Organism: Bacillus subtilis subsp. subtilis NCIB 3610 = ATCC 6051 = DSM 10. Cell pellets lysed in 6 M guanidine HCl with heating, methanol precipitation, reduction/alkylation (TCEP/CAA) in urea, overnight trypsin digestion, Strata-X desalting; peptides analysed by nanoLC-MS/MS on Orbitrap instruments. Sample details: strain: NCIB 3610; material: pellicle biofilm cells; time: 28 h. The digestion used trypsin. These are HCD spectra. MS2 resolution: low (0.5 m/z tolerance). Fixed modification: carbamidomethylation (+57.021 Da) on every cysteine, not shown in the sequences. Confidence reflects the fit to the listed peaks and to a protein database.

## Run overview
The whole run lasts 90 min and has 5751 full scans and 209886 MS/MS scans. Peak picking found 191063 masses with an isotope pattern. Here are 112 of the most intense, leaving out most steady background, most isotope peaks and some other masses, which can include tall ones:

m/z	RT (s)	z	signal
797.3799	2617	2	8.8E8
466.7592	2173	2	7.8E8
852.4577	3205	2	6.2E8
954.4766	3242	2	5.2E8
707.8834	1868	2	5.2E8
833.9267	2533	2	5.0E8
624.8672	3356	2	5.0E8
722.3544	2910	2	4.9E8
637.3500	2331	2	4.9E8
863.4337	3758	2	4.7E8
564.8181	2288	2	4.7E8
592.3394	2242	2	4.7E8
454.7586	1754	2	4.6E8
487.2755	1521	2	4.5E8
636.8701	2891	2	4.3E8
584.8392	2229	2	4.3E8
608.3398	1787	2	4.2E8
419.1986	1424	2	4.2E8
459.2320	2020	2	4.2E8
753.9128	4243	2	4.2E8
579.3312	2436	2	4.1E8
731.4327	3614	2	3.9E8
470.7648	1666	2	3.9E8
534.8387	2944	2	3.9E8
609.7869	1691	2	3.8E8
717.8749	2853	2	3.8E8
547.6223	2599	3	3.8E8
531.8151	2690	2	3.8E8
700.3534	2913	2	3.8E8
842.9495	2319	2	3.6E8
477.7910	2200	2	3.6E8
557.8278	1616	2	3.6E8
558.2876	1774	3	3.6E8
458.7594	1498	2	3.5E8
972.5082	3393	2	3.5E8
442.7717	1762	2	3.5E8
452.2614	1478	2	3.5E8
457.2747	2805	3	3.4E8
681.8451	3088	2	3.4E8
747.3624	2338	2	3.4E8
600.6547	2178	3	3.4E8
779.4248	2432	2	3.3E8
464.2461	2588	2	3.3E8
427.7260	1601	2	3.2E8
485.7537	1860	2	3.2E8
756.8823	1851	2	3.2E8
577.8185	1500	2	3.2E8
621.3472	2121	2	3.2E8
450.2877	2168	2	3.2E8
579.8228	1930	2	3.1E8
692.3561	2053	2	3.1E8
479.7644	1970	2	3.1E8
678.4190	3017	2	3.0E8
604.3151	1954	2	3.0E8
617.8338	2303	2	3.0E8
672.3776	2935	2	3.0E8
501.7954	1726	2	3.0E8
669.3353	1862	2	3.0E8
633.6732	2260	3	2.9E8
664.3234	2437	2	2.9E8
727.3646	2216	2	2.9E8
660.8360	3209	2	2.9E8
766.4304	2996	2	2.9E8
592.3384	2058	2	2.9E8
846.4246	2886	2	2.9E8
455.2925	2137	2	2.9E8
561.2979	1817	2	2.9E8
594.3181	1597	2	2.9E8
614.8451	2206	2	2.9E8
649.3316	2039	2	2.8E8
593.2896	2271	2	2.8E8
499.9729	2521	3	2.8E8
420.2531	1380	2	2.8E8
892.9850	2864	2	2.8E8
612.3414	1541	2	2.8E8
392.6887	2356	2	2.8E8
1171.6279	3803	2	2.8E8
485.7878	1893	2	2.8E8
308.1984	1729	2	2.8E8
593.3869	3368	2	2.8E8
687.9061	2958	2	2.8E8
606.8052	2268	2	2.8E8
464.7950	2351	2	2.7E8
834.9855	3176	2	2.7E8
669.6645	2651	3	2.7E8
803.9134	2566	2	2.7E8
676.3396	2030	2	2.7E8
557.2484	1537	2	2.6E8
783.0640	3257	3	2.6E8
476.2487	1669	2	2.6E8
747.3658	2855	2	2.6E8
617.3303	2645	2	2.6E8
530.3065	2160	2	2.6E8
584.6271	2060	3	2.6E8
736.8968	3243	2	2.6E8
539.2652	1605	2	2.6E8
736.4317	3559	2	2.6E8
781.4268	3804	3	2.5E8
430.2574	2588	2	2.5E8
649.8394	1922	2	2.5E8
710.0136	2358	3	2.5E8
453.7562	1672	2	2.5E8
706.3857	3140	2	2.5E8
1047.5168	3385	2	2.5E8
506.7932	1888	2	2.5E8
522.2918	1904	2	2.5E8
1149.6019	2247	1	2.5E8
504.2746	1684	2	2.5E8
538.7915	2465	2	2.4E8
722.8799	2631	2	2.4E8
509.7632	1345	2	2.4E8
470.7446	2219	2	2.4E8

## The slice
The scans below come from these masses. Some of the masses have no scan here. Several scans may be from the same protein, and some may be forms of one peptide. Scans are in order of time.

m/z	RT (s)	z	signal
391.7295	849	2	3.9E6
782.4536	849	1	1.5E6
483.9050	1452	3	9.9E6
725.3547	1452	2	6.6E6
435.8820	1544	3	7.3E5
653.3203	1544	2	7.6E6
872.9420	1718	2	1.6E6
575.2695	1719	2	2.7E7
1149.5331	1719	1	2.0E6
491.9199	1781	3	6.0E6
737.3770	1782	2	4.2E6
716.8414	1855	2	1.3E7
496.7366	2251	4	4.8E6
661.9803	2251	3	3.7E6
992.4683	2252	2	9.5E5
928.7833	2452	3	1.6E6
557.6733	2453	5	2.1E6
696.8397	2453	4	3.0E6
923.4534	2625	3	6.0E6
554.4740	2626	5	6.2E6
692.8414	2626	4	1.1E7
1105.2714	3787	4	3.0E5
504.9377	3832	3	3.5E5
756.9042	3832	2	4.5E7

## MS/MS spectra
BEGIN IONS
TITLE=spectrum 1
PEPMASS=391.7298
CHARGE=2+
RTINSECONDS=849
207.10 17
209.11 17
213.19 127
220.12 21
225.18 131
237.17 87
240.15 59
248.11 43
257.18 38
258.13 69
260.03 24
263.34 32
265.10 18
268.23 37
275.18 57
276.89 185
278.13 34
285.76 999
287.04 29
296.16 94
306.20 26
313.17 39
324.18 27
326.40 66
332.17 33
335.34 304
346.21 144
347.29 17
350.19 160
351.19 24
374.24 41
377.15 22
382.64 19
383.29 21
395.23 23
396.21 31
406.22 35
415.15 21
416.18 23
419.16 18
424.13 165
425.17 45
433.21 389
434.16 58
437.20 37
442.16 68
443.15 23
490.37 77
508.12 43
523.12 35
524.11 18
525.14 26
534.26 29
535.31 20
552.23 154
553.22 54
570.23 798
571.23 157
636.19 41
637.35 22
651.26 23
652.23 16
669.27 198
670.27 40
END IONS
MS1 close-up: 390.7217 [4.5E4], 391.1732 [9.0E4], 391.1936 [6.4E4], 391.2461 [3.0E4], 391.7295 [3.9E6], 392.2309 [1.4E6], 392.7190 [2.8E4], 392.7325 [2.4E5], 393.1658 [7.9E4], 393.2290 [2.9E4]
Peak labels: 275.18: y(2) +QK | 346.21: y(3) +A | 433.21: y(4) +S | 570.23: y(5) +H | 285.76: y(5)^2+ | 669.27: y(6) +V | 335.34: y(6)^2+ | 213.19: b(2) +IV | 350.19: b(3) +H | 437.20: b(4) +S | 257.18: y(2)-18 | 258.13: y(2)-17 | 416.18: y(4)-17 | 552.23: y(5)-18 | 332.17: b(3)-18 | 351.19: b(3) M+1 | 434.16: y(4) M+1 | 571.23: y(5) M+1 | 670.27: y(6) M+1
Suggested sequence: IVHSAQK (99%)

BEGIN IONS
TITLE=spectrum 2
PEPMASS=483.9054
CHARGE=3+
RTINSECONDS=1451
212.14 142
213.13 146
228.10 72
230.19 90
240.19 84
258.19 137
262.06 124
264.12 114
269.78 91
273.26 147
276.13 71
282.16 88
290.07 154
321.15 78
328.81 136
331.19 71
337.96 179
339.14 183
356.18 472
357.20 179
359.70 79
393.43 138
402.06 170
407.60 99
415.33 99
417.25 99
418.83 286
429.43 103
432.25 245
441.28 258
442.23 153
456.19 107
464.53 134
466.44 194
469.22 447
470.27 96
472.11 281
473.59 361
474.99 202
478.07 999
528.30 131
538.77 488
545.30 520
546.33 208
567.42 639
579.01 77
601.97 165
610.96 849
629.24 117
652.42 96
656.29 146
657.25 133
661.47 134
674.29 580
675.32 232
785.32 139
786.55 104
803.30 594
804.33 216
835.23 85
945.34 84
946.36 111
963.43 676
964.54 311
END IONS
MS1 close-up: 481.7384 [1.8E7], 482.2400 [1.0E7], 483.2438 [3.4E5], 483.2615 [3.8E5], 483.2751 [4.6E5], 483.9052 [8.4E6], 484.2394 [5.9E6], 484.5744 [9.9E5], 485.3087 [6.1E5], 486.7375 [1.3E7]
Peak labels: 276.13: y(2) +EK | 432.25: y(3) +R | 545.30: y(4) +L | 273.26: y(4)^2+ | 674.29: y(5) +E | 803.30: y(6) +E | 963.43: y(7) +C | 538.77: y(8)^2+ +I | 359.70: y(8)^3+ | 567.42: y(9)^2+ +G | 610.96: y(10)^2+ +S | 661.47: y(11)^2+ +T | 230.19: b(2) +QT | 528.30: y(4)-17 | 656.29: y(5)-18 | 946.36: y(7)-17 | 356.18: b(4)-18 | 469.22: b(5)-18 | 629.24: b(6)-18 | 579.01: b(10)-18^2+ | 652.42: b(11)^2+ or y(11)-18^2+ | 478.07: prec-18^3+ | 470.27: b(5)-18 M+1 | 546.33: y(4) M+1 | 675.32: y(5) M+1 | 804.33: y(6) M+1 | 964.54: y(7) M+1
Suggested sequence: QTSGICEELREK (99%)

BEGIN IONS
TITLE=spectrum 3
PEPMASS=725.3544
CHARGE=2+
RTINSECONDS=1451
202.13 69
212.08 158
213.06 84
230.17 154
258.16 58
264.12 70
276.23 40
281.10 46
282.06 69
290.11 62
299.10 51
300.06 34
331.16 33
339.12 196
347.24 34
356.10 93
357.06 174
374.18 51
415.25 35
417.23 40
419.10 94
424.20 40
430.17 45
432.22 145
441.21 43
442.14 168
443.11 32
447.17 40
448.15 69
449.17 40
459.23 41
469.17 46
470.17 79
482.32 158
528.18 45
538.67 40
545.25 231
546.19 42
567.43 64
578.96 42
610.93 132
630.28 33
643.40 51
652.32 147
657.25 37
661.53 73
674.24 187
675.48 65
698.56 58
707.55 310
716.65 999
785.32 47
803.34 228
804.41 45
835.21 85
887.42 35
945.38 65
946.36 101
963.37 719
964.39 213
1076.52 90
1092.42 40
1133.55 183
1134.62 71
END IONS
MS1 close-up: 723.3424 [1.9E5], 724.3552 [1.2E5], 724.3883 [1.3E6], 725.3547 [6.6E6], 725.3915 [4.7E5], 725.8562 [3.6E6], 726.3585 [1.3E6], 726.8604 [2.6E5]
The same neutral mass as scan 2, in a different charge state and at about the same time. Recurring here: scan 2's y(2), y(3), y(4), y(5), y(6), y(7), y(9)^2+ and y(10)^2+.
Peak labels: 276.23: y(2) +EK | 432.22: y(3) +R | 545.25: y(4) +L | 674.24: y(5) +E | 803.34: y(6) +E | 963.37: y(7) +C | 482.32: y(7)^2+ | 1076.52: y(8) +I | 1133.55: y(9) +G | 567.43: y(9)^2+ | 610.93: y(10)^2+ +S | 230.17: b(2) +QT | 374.18: b(4) +SG | 258.16: y(2)-18 | 415.25: y(3)-17 | 528.18: y(4)-17 | 657.25: y(5)-17 | 785.32: y(6)-18 | 945.38: y(7)-18 | 946.36: y(7)-17 | 212.08: b(2)-18 | 299.10: b(3)-18 | 356.10: b(4)-18 | 357.06: b(4)-17 | 469.17: b(5)-18 | 470.17: b(5)-17 | 630.28: b(6)-17 | 887.42: b(8)-18 | 202.13: a(2) | 459.23: a(5) | 652.32: b(11)^2+ or y(11)-18^2+ | 716.65: prec-18^2+ | 546.19: y(4) M+1 | 804.41: y(6) M+1 | 964.39: y(7) M+1 | 1134.62: y(9) M+1
Suggested sequence: QTSGICEELREK (99%)

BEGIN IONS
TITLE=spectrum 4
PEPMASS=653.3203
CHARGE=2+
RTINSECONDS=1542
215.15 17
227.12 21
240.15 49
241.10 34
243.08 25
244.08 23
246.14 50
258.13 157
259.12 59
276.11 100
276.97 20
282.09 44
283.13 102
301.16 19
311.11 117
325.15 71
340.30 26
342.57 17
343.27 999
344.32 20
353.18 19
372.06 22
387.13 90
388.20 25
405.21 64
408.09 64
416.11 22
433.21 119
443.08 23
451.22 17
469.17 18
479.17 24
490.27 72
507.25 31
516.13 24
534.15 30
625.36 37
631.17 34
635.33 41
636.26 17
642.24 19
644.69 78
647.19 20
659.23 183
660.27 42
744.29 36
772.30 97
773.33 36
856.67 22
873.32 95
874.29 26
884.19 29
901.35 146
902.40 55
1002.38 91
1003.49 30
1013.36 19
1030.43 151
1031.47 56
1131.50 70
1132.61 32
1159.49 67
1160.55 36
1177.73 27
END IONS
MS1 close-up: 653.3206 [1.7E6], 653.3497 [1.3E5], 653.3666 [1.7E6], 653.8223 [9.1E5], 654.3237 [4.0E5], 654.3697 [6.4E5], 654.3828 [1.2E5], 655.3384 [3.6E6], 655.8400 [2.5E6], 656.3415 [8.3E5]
Peak labels: 534.15: y(4) | 873.32: y(7) +PEL | 1002.38: y(8) +E | 433.21: b(3) +RFE | 659.23: b(5) +PE | 772.30: b(6) +L | 901.35: b(7) +E | 1030.43: b(8) +E | 1159.49: b(9) +E | 258.13: y(2)-18 | 387.13: y(3)-18 | 516.13: y(4)-18 | 416.11: b(3)-17 | 642.24: b(5)-17 | 1013.36: b(8)-17 | 744.29: a(6) | 276.11: y(2) or a(2) | 660.27: b(5) M+1 | 773.33: b(6) M+1 | 874.29: y(7) M+1 | 902.40: b(7) M+1 | 1003.49: y(8) M+1 | 1031.47: b(8) M+1 | 1160.55: b(9) M+1
Suggested sequence: RFEPELEEEK (99%)

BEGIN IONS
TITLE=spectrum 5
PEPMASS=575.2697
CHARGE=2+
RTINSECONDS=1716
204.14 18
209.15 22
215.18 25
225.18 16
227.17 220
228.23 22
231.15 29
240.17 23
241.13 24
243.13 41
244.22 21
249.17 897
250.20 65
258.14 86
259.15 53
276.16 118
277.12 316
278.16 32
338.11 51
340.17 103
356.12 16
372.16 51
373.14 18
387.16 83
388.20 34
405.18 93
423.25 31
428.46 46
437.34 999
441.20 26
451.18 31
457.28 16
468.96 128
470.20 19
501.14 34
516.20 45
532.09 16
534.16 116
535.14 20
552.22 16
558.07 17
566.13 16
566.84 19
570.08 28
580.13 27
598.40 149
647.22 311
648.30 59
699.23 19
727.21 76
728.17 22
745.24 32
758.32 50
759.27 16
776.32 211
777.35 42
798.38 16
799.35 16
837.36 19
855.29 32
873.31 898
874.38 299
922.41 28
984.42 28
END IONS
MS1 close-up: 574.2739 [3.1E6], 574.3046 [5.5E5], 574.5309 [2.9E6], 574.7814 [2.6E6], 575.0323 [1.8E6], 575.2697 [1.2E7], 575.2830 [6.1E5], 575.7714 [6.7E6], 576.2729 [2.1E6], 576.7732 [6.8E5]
Against scan 4, the neutral mass is about 156.10 Da lighter. The peaks in common include scan 4's y(4) and y(7). Moved by the same mass: scan 4's b(3) to 277.12 (b(2) here), b(7) to 745.24 (b(6) here), b(8) to 874.38 (b(7) here).
Peak labels: 276.16: y(2) +EK | 405.18: y(3) +E | 534.16: y(4) +E | 647.22: y(5) +L | 776.32: y(6) +E | 873.31: y(7) +P | 437.34: y(7)^2+ | 277.12: b(2) +FE | 745.24: b(6) | 874.38: b(7) +E | 258.14: y(2)-18 | 387.16: y(3)-18 | 516.20: y(4)-18 | 758.32: y(6)-18 | 855.29: y(7)-18 | 984.42: y(8)-18 | 598.40: b(5)-18 | 727.21: b(6)-18 | 249.17: a(2) | 535.14: y(4) M+1 | 648.30: y(5) M+1 | 728.17: b(6)-18 M+1 | 777.35: y(6) M+1
Suggested sequence: FEPELEEEK (99%)

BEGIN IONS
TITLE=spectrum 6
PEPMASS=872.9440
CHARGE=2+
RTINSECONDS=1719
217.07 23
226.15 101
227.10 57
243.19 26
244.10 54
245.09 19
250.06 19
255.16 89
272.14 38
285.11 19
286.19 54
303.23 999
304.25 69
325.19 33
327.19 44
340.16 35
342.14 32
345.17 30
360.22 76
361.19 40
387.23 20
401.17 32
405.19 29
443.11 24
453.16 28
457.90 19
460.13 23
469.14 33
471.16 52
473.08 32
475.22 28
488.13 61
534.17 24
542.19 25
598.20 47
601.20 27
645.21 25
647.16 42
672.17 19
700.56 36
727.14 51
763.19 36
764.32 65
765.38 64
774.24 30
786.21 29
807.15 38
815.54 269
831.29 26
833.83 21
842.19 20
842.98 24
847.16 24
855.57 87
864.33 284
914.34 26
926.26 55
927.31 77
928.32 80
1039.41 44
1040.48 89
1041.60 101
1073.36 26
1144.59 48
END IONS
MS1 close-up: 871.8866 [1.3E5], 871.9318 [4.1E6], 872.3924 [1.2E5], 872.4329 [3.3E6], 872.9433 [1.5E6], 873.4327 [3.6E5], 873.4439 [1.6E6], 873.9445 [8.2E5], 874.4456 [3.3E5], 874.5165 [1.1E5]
Peak labels: 303.23: y(2) +KR | 1144.59: y(9) | 815.54: y(13)^2+ | 272.14: b(2) +DR | 488.13: b(4) +SE | 601.20: b(5) +I | 914.34: b(8) +ANQ | 285.11: y(2)-18 | 286.19: y(2)-17 | 401.17: y(3)-17 | 255.16: b(2)-17 | 342.14: b(3)-17 | 471.16: b(4)-17 | 244.10: a(2) | 460.13: a(4)
Suggested sequence: DRSEIANQWNLDKR (99%)

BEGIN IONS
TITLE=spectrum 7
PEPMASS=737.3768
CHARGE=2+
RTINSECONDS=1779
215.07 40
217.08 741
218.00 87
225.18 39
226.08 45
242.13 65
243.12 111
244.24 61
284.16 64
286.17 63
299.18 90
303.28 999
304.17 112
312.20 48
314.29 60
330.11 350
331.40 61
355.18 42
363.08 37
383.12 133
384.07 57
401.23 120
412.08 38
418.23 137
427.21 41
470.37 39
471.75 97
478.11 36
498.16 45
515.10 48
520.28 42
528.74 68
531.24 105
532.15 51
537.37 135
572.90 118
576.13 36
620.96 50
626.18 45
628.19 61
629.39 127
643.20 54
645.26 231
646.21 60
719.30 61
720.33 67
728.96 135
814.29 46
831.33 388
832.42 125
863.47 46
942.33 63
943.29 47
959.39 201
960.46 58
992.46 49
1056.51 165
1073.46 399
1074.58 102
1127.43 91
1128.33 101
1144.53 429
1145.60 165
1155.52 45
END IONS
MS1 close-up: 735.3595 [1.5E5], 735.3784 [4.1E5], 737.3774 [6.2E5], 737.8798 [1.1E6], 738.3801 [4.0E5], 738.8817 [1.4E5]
Relative to scan 6, the neutral mass is about 271.13 Da lighter. Recurring here: that scan's y(2) and y(9). Shifted by that mass: scan 6's b(4) to 217.08 (b(2) here), b(5) to 330.11 (b(3) here), b(8) to 643.20 (b(6) here).
Peak labels: 303.28: y(2) +KR | 418.23: y(3) +D | 531.24: y(4) +L | 645.26: y(5) +N | 831.33: y(6) +W | 959.39: y(7) +Q | 1073.46: y(8) +N | 537.37: y(8)^2+ | 1144.53: y(9) +A | 572.90: y(9)^2+ | 629.39: y(10)^2+ +I | 217.08: b(2) +SE | 330.11: b(3) +I | 401.23: b(4) +A | 515.10: b(5) +N | 643.20: b(6) +Q | 1056.51: b(9) +WNL | 286.17: y(2)-17 | 628.19: y(5)-17 | 814.29: y(6)-17 | 942.33: y(7)-17 | 1127.43: y(9)-17 | 312.20: b(3)-18 | 383.12: b(4)-18 | 498.16: b(5)-17 | 626.18: b(6)-17 | 646.21: y(5) M+1 | 832.42: y(6) M+1 | 960.46: y(7) M+1 | 1074.58: y(8) M+1 | 1145.60: y(9) M+1
Suggested sequence: SEIANQWNLDKR (99%)

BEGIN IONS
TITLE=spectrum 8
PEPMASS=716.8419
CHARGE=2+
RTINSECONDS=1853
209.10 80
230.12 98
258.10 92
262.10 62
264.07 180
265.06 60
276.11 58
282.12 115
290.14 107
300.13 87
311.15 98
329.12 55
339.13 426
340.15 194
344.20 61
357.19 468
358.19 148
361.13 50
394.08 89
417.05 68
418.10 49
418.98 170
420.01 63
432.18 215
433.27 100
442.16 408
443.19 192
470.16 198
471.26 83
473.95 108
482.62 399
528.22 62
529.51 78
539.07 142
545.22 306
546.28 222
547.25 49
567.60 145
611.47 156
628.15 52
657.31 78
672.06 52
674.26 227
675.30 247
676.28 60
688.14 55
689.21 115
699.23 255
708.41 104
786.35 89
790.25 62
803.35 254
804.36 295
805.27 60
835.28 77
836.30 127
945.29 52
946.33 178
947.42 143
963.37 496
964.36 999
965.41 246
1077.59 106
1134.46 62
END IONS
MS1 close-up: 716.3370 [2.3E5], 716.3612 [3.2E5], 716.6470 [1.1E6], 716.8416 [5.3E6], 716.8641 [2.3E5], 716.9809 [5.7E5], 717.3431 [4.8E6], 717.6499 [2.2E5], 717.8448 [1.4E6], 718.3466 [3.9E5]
Relative to scan 3, the neutral mass is about 17.03 Da lighter. Shared peaks include scan 3's y(2), y(3), y(4), y(5), y(6), y(7) and y(7)^2+. Shifted by that mass: that scan's b(4) to 357.19.
Peak labels: 276.11: y(2) +EK | 432.18: y(3) +R | 545.22: y(4) +L | 674.26: y(5) +E | 803.35: y(6) +E | 963.37: y(7) +C | 482.62: y(7)^2+ | 300.13: b(3) +[-17.0265]-QTS | 357.19: b(4) +G | 470.16: b(5) +I | 258.10: y(2)-18 | 528.22: y(4)-17 | 657.31: y(5)-17 | 786.35: y(6)-17 | 945.29: y(7)-18 | 946.33: y(7)-17 | 282.12: b(3)-18 | 339.13: b(4)-18 | 329.12: a(4) | 442.16: a(5) | 358.19: b(4) M+1 | 471.26: b(5) M+1
Suggested sequence: [-17.0265]-QTSGICEELREK (99%)

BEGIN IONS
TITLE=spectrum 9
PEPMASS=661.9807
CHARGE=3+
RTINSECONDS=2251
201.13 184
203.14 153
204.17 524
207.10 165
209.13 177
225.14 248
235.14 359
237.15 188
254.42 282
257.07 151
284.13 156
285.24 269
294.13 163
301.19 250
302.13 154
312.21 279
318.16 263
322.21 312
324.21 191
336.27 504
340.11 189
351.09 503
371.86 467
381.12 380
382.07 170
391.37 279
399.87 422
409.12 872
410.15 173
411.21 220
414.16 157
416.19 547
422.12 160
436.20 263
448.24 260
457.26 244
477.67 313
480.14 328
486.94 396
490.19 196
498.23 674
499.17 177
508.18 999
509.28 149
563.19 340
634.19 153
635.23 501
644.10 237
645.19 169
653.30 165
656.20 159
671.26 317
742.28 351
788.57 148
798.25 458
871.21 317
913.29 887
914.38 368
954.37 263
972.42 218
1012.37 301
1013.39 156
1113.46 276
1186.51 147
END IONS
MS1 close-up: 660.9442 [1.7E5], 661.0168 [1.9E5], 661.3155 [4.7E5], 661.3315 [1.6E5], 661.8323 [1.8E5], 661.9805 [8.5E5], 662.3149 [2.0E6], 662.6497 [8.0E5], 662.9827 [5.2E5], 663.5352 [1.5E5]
Peak labels: 204.17: y(2) +GK | 351.09: y(3) +F | 498.23: y(4) +F | 635.23: y(5) +H | 318.16: y(5)^2+ | 798.25: y(6) +Y | 913.29: y(7) +D | 457.26: y(7)^2+ | 1012.37: y(8) +V | 1113.46: y(9) +T | 788.57: y(13)^2+ | 409.12: b(4) | 508.18: b(5) +V | 671.26: b(6) +Y | 336.27: b(6)^2+ | 742.28: b(7) +A | 871.21: b(8) +E | 436.20: b(8)^2+ | 972.42: b(9) +T | 486.94: b(9)^2+ | 1186.51: b(11) +VD | 480.14: y(4)-18 | 490.19: b(5)-18 | 653.30: b(6)-18 | 954.37: b(9)-18 | 477.67: b(9)-18^2+ | 371.86: b(7)^2+ or y(9)^3+ | 656.20: prec-18^3+ | 410.15: b(4) M+1 | 499.17: y(4) M+1 | 509.28: b(5) M+1 | 914.38: y(7) M+1 | 1013.39: y(8) M+1
Suggested sequence: PSSHVYAETVDYHFFGK (99%)

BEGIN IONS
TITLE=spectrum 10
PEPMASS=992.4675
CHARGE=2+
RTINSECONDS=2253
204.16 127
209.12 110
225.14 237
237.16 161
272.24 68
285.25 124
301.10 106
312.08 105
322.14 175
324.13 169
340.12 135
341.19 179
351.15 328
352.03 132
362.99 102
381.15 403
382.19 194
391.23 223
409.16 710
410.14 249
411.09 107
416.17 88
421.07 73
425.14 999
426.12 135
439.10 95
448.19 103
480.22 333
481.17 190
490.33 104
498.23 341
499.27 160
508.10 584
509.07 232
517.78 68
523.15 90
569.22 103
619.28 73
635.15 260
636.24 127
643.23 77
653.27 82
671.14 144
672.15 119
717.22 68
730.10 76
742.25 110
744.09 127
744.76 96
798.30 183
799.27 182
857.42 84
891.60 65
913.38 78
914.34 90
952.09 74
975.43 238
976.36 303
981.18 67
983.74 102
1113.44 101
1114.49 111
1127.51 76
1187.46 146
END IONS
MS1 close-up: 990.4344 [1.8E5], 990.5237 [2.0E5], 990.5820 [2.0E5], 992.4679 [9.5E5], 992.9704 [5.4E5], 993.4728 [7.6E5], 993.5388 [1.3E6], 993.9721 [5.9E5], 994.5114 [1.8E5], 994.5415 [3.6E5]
The same neutral mass as scan 9, in a different charge state and at about the same time. Recurring here: that scan's b(7), y(2), y(3), y(4), y(5), y(6), y(7) and y(9).
Peak labels: 204.16: y(2) +GK | 351.15: y(3) +F | 498.23: y(4) +F | 635.15: y(5) +H | 798.30: y(6) +Y | 913.38: y(7) +D | 1113.44: y(9) +TV | 272.24: b(3) +PSS | 409.16: b(4) +H | 508.10: b(5) +V | 671.14: b(6) +Y | 742.25: b(7) +A | 391.23: b(4)-18 | 653.27: b(6)-18 | 381.15: a(4) | 643.23: a(6) | 480.22: y(4)-18 or a(5) | 410.14: b(4) M+1 | 509.07: b(5) M+1 | 636.24: y(5) M+1
Suggested sequence: PSSHVYAETVDYHFFGK (99%)

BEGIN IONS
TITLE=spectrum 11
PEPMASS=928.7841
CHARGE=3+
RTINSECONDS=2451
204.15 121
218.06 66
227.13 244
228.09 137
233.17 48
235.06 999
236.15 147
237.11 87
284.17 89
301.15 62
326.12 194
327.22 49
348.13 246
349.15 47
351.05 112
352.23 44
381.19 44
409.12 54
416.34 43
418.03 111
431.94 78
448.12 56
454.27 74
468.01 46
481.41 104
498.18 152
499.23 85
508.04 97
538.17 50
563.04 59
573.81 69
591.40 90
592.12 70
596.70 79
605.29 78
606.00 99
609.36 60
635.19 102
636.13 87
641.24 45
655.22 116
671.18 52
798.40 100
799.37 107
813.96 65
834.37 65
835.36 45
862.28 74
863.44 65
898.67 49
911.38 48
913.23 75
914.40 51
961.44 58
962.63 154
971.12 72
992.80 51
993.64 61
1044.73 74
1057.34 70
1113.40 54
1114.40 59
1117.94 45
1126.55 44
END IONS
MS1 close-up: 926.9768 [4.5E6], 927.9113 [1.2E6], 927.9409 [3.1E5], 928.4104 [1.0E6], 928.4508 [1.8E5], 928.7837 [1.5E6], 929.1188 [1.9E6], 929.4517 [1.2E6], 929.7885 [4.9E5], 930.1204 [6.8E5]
Compared with scan 10, this peptide measures about 800.41 Da heavier. Shared peaks include scan 10's y(2), y(3), y(4), y(5) and y(6).
Peak labels: 204.15: y(2) +GK | 351.05: y(3) +F | 498.18: y(4) +F | 635.19: y(5) +H | 798.40: y(6) +Y | 235.06: b(2) +SM[+15.9949] | 348.13: b(3) +L | 605.29: b(11)^2+ | 655.22: b(6)-18 or b(12)^2+
Suggested sequence: SM[+15.9949]LPEVKPSSHVYAETVDYHFFGK (99%)

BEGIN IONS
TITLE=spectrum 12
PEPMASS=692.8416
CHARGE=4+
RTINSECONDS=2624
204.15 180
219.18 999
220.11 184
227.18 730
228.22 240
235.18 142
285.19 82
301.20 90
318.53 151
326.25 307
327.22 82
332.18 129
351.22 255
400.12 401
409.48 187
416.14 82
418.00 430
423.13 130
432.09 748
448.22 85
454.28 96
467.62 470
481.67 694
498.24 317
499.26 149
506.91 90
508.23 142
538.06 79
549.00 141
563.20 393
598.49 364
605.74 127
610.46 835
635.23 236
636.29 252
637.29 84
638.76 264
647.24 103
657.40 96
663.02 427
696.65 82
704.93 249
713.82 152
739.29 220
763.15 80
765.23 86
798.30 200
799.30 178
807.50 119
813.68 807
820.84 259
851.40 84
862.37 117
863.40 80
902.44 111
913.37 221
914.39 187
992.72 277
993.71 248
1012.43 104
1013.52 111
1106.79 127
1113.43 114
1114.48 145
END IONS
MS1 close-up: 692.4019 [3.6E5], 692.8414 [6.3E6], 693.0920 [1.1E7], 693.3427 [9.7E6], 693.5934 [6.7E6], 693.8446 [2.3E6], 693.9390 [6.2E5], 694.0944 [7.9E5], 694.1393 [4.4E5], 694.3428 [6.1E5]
Compared with scan 11, the neutral mass is about 15.99 Da lighter. The peaks in common include scan 11's y(2), y(3), y(4), y(5) and y(6). Shifted by that mass: that scan's b(2) to 219.18, b(3) to 332.18.
Peak labels: 204.15: y(2) +GK | 351.22: y(3) +F | 498.24: y(4) +F | 635.23: y(5) +H | 798.30: y(6) +Y | 913.37: y(7) +D | 1012.43: y(8) +V | 506.91: y(8)^2+ | 1113.43: y(9) +T | 739.29: y(12)^2+ +YAE | 992.72: y(17)^2+ | 704.93: y(18)^3+ +K | 219.18: b(2) +SM | 332.18: b(3) +L | 657.40: b(6) or y(11)^2+
Suggested sequence: SMLPEVKPSSHVYAETVDYHFFGK (99%)

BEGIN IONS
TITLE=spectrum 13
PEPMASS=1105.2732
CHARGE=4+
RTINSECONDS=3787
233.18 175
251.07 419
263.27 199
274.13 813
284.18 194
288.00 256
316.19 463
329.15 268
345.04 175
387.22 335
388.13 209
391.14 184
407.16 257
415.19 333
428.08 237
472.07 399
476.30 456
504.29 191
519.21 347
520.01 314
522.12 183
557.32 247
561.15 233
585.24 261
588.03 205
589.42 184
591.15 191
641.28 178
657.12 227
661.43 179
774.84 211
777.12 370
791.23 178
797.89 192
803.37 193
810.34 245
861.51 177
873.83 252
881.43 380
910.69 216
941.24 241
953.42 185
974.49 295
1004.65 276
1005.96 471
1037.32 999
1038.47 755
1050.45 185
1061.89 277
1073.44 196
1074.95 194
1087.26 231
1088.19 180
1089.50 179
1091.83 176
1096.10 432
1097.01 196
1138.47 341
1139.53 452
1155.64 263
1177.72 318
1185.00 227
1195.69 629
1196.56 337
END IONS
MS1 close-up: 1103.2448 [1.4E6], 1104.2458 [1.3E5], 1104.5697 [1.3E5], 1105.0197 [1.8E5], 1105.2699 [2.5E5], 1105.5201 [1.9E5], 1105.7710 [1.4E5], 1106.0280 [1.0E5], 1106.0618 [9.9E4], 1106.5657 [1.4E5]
Peak labels: 274.13: y(2) +VR | 476.30: y(4) +SD | 591.15: y(5) +D | 777.12: y(6) +W | 1037.32: y(8) +PY | 519.21: y(8)^2+ | 1138.47: y(9) +T | 1195.69: y(10) +G | 407.16: b(3) +MFQ | 522.12: b(4) +D | 1089.50: b(20)^2+ | 791.23: b(7)-18 | 251.07: a(2) | 1038.47: y(8) M+1 | 1196.56: y(10) M+1
Suggested sequence: MFQDSSLSESYAEKVDSTDGVYVVPAFVGLGTPYWDSDVR via the M+1 peak (90%)

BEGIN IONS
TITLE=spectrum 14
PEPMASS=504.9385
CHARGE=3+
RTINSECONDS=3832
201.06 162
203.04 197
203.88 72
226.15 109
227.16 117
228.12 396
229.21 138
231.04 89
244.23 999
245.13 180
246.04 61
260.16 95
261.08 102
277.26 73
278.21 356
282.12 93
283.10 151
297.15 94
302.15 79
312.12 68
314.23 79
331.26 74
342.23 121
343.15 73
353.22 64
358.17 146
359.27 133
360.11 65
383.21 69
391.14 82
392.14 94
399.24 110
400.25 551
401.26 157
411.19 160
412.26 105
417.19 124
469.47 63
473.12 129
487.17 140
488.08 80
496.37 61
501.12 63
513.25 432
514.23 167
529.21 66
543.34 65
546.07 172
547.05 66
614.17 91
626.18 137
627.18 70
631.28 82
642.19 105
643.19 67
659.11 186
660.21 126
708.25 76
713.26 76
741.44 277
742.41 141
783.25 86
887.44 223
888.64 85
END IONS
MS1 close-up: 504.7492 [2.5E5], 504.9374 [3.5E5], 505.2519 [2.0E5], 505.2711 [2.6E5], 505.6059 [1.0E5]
Peak labels: 244.23: y(2) +PK | 400.25: y(4) +GV | 513.25: y(5) +L | 741.44: y(7) +DI | 302.15: b(2) +WD | 417.19: b(3) +D | 546.07: b(4) +E | 659.11: b(5) +L | 887.44: b(7) +LD | 226.15: y(2)-18 | 227.16: y(2)-17 | 383.21: y(4)-17 | 496.37: y(5)-17 | 401.26: y(4) M+1 | 514.23: y(5) M+1 | 547.05: b(4) M+1 | 742.41: y(7) M+1 | 888.64: b(7) M+1
Suggested sequence: WDDELLDILGVPK (99%)

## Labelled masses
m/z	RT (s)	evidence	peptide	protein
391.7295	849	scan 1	IVHSAQK	glpK
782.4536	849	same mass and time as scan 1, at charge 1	IVHSAQK	glpK
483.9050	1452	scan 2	QTSGICEELREK	glpK
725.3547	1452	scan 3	QTSGICEELREK	glpK
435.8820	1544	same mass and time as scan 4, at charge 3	RFEPELEEEK	glpK
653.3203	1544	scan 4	RFEPELEEEK	glpK
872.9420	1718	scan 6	DRSEIANQWNLDKR	glpK
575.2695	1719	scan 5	FEPELEEEK	glpK
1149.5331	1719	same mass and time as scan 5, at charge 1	FEPELEEEK	glpK
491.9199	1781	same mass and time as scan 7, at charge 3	SEIANQWNLDKR	glpK
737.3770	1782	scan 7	SEIANQWNLDKR	glpK
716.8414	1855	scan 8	[-17.0265]-QTSGICEELREK	glpK
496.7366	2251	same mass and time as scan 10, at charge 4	PSSHVYAETVDYHFFGK	glpK
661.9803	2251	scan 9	PSSHVYAETVDYHFFGK	glpK
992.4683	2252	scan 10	PSSHVYAETVDYHFFGK	glpK
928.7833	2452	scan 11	SM[+15.9949]LPEVKPSSHVYAETVDYHFFGK	glpK
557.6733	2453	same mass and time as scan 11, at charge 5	SM[+15.9949]LPEVKPSSHVYAETVDYHFFGK	glpK
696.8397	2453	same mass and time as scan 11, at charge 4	SM[+15.9949]LPEVKPSSHVYAETVDYHFFGK	glpK
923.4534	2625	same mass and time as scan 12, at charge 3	SMLPEVKPSSHVYAETVDYHFFGK	glpK
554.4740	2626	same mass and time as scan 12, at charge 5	SMLPEVKPSSHVYAETVDYHFFGK	glpK
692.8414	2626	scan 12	SMLPEVKPSSHVYAETVDYHFFGK	glpK
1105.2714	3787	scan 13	MFQDSSLSESYAEKVDSTDGVYVVPAFVGLGTPYWDSDVR via the M+1 peak	glpK
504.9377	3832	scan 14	WDDELLDILGVPK	glpK
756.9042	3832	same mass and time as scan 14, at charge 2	WDDELLDILGVPK	glpK

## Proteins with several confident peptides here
- Scans 1, 2, 3, 4, 5, 6, 7, 8, 9, 10, 11, 12, 13 and 14: 10 peptides of Glycerol kinase (glpK, P18157). These scans cover residues 26-32, 106-117, 198-234, 321-360 and 455-477 of its 496 residues.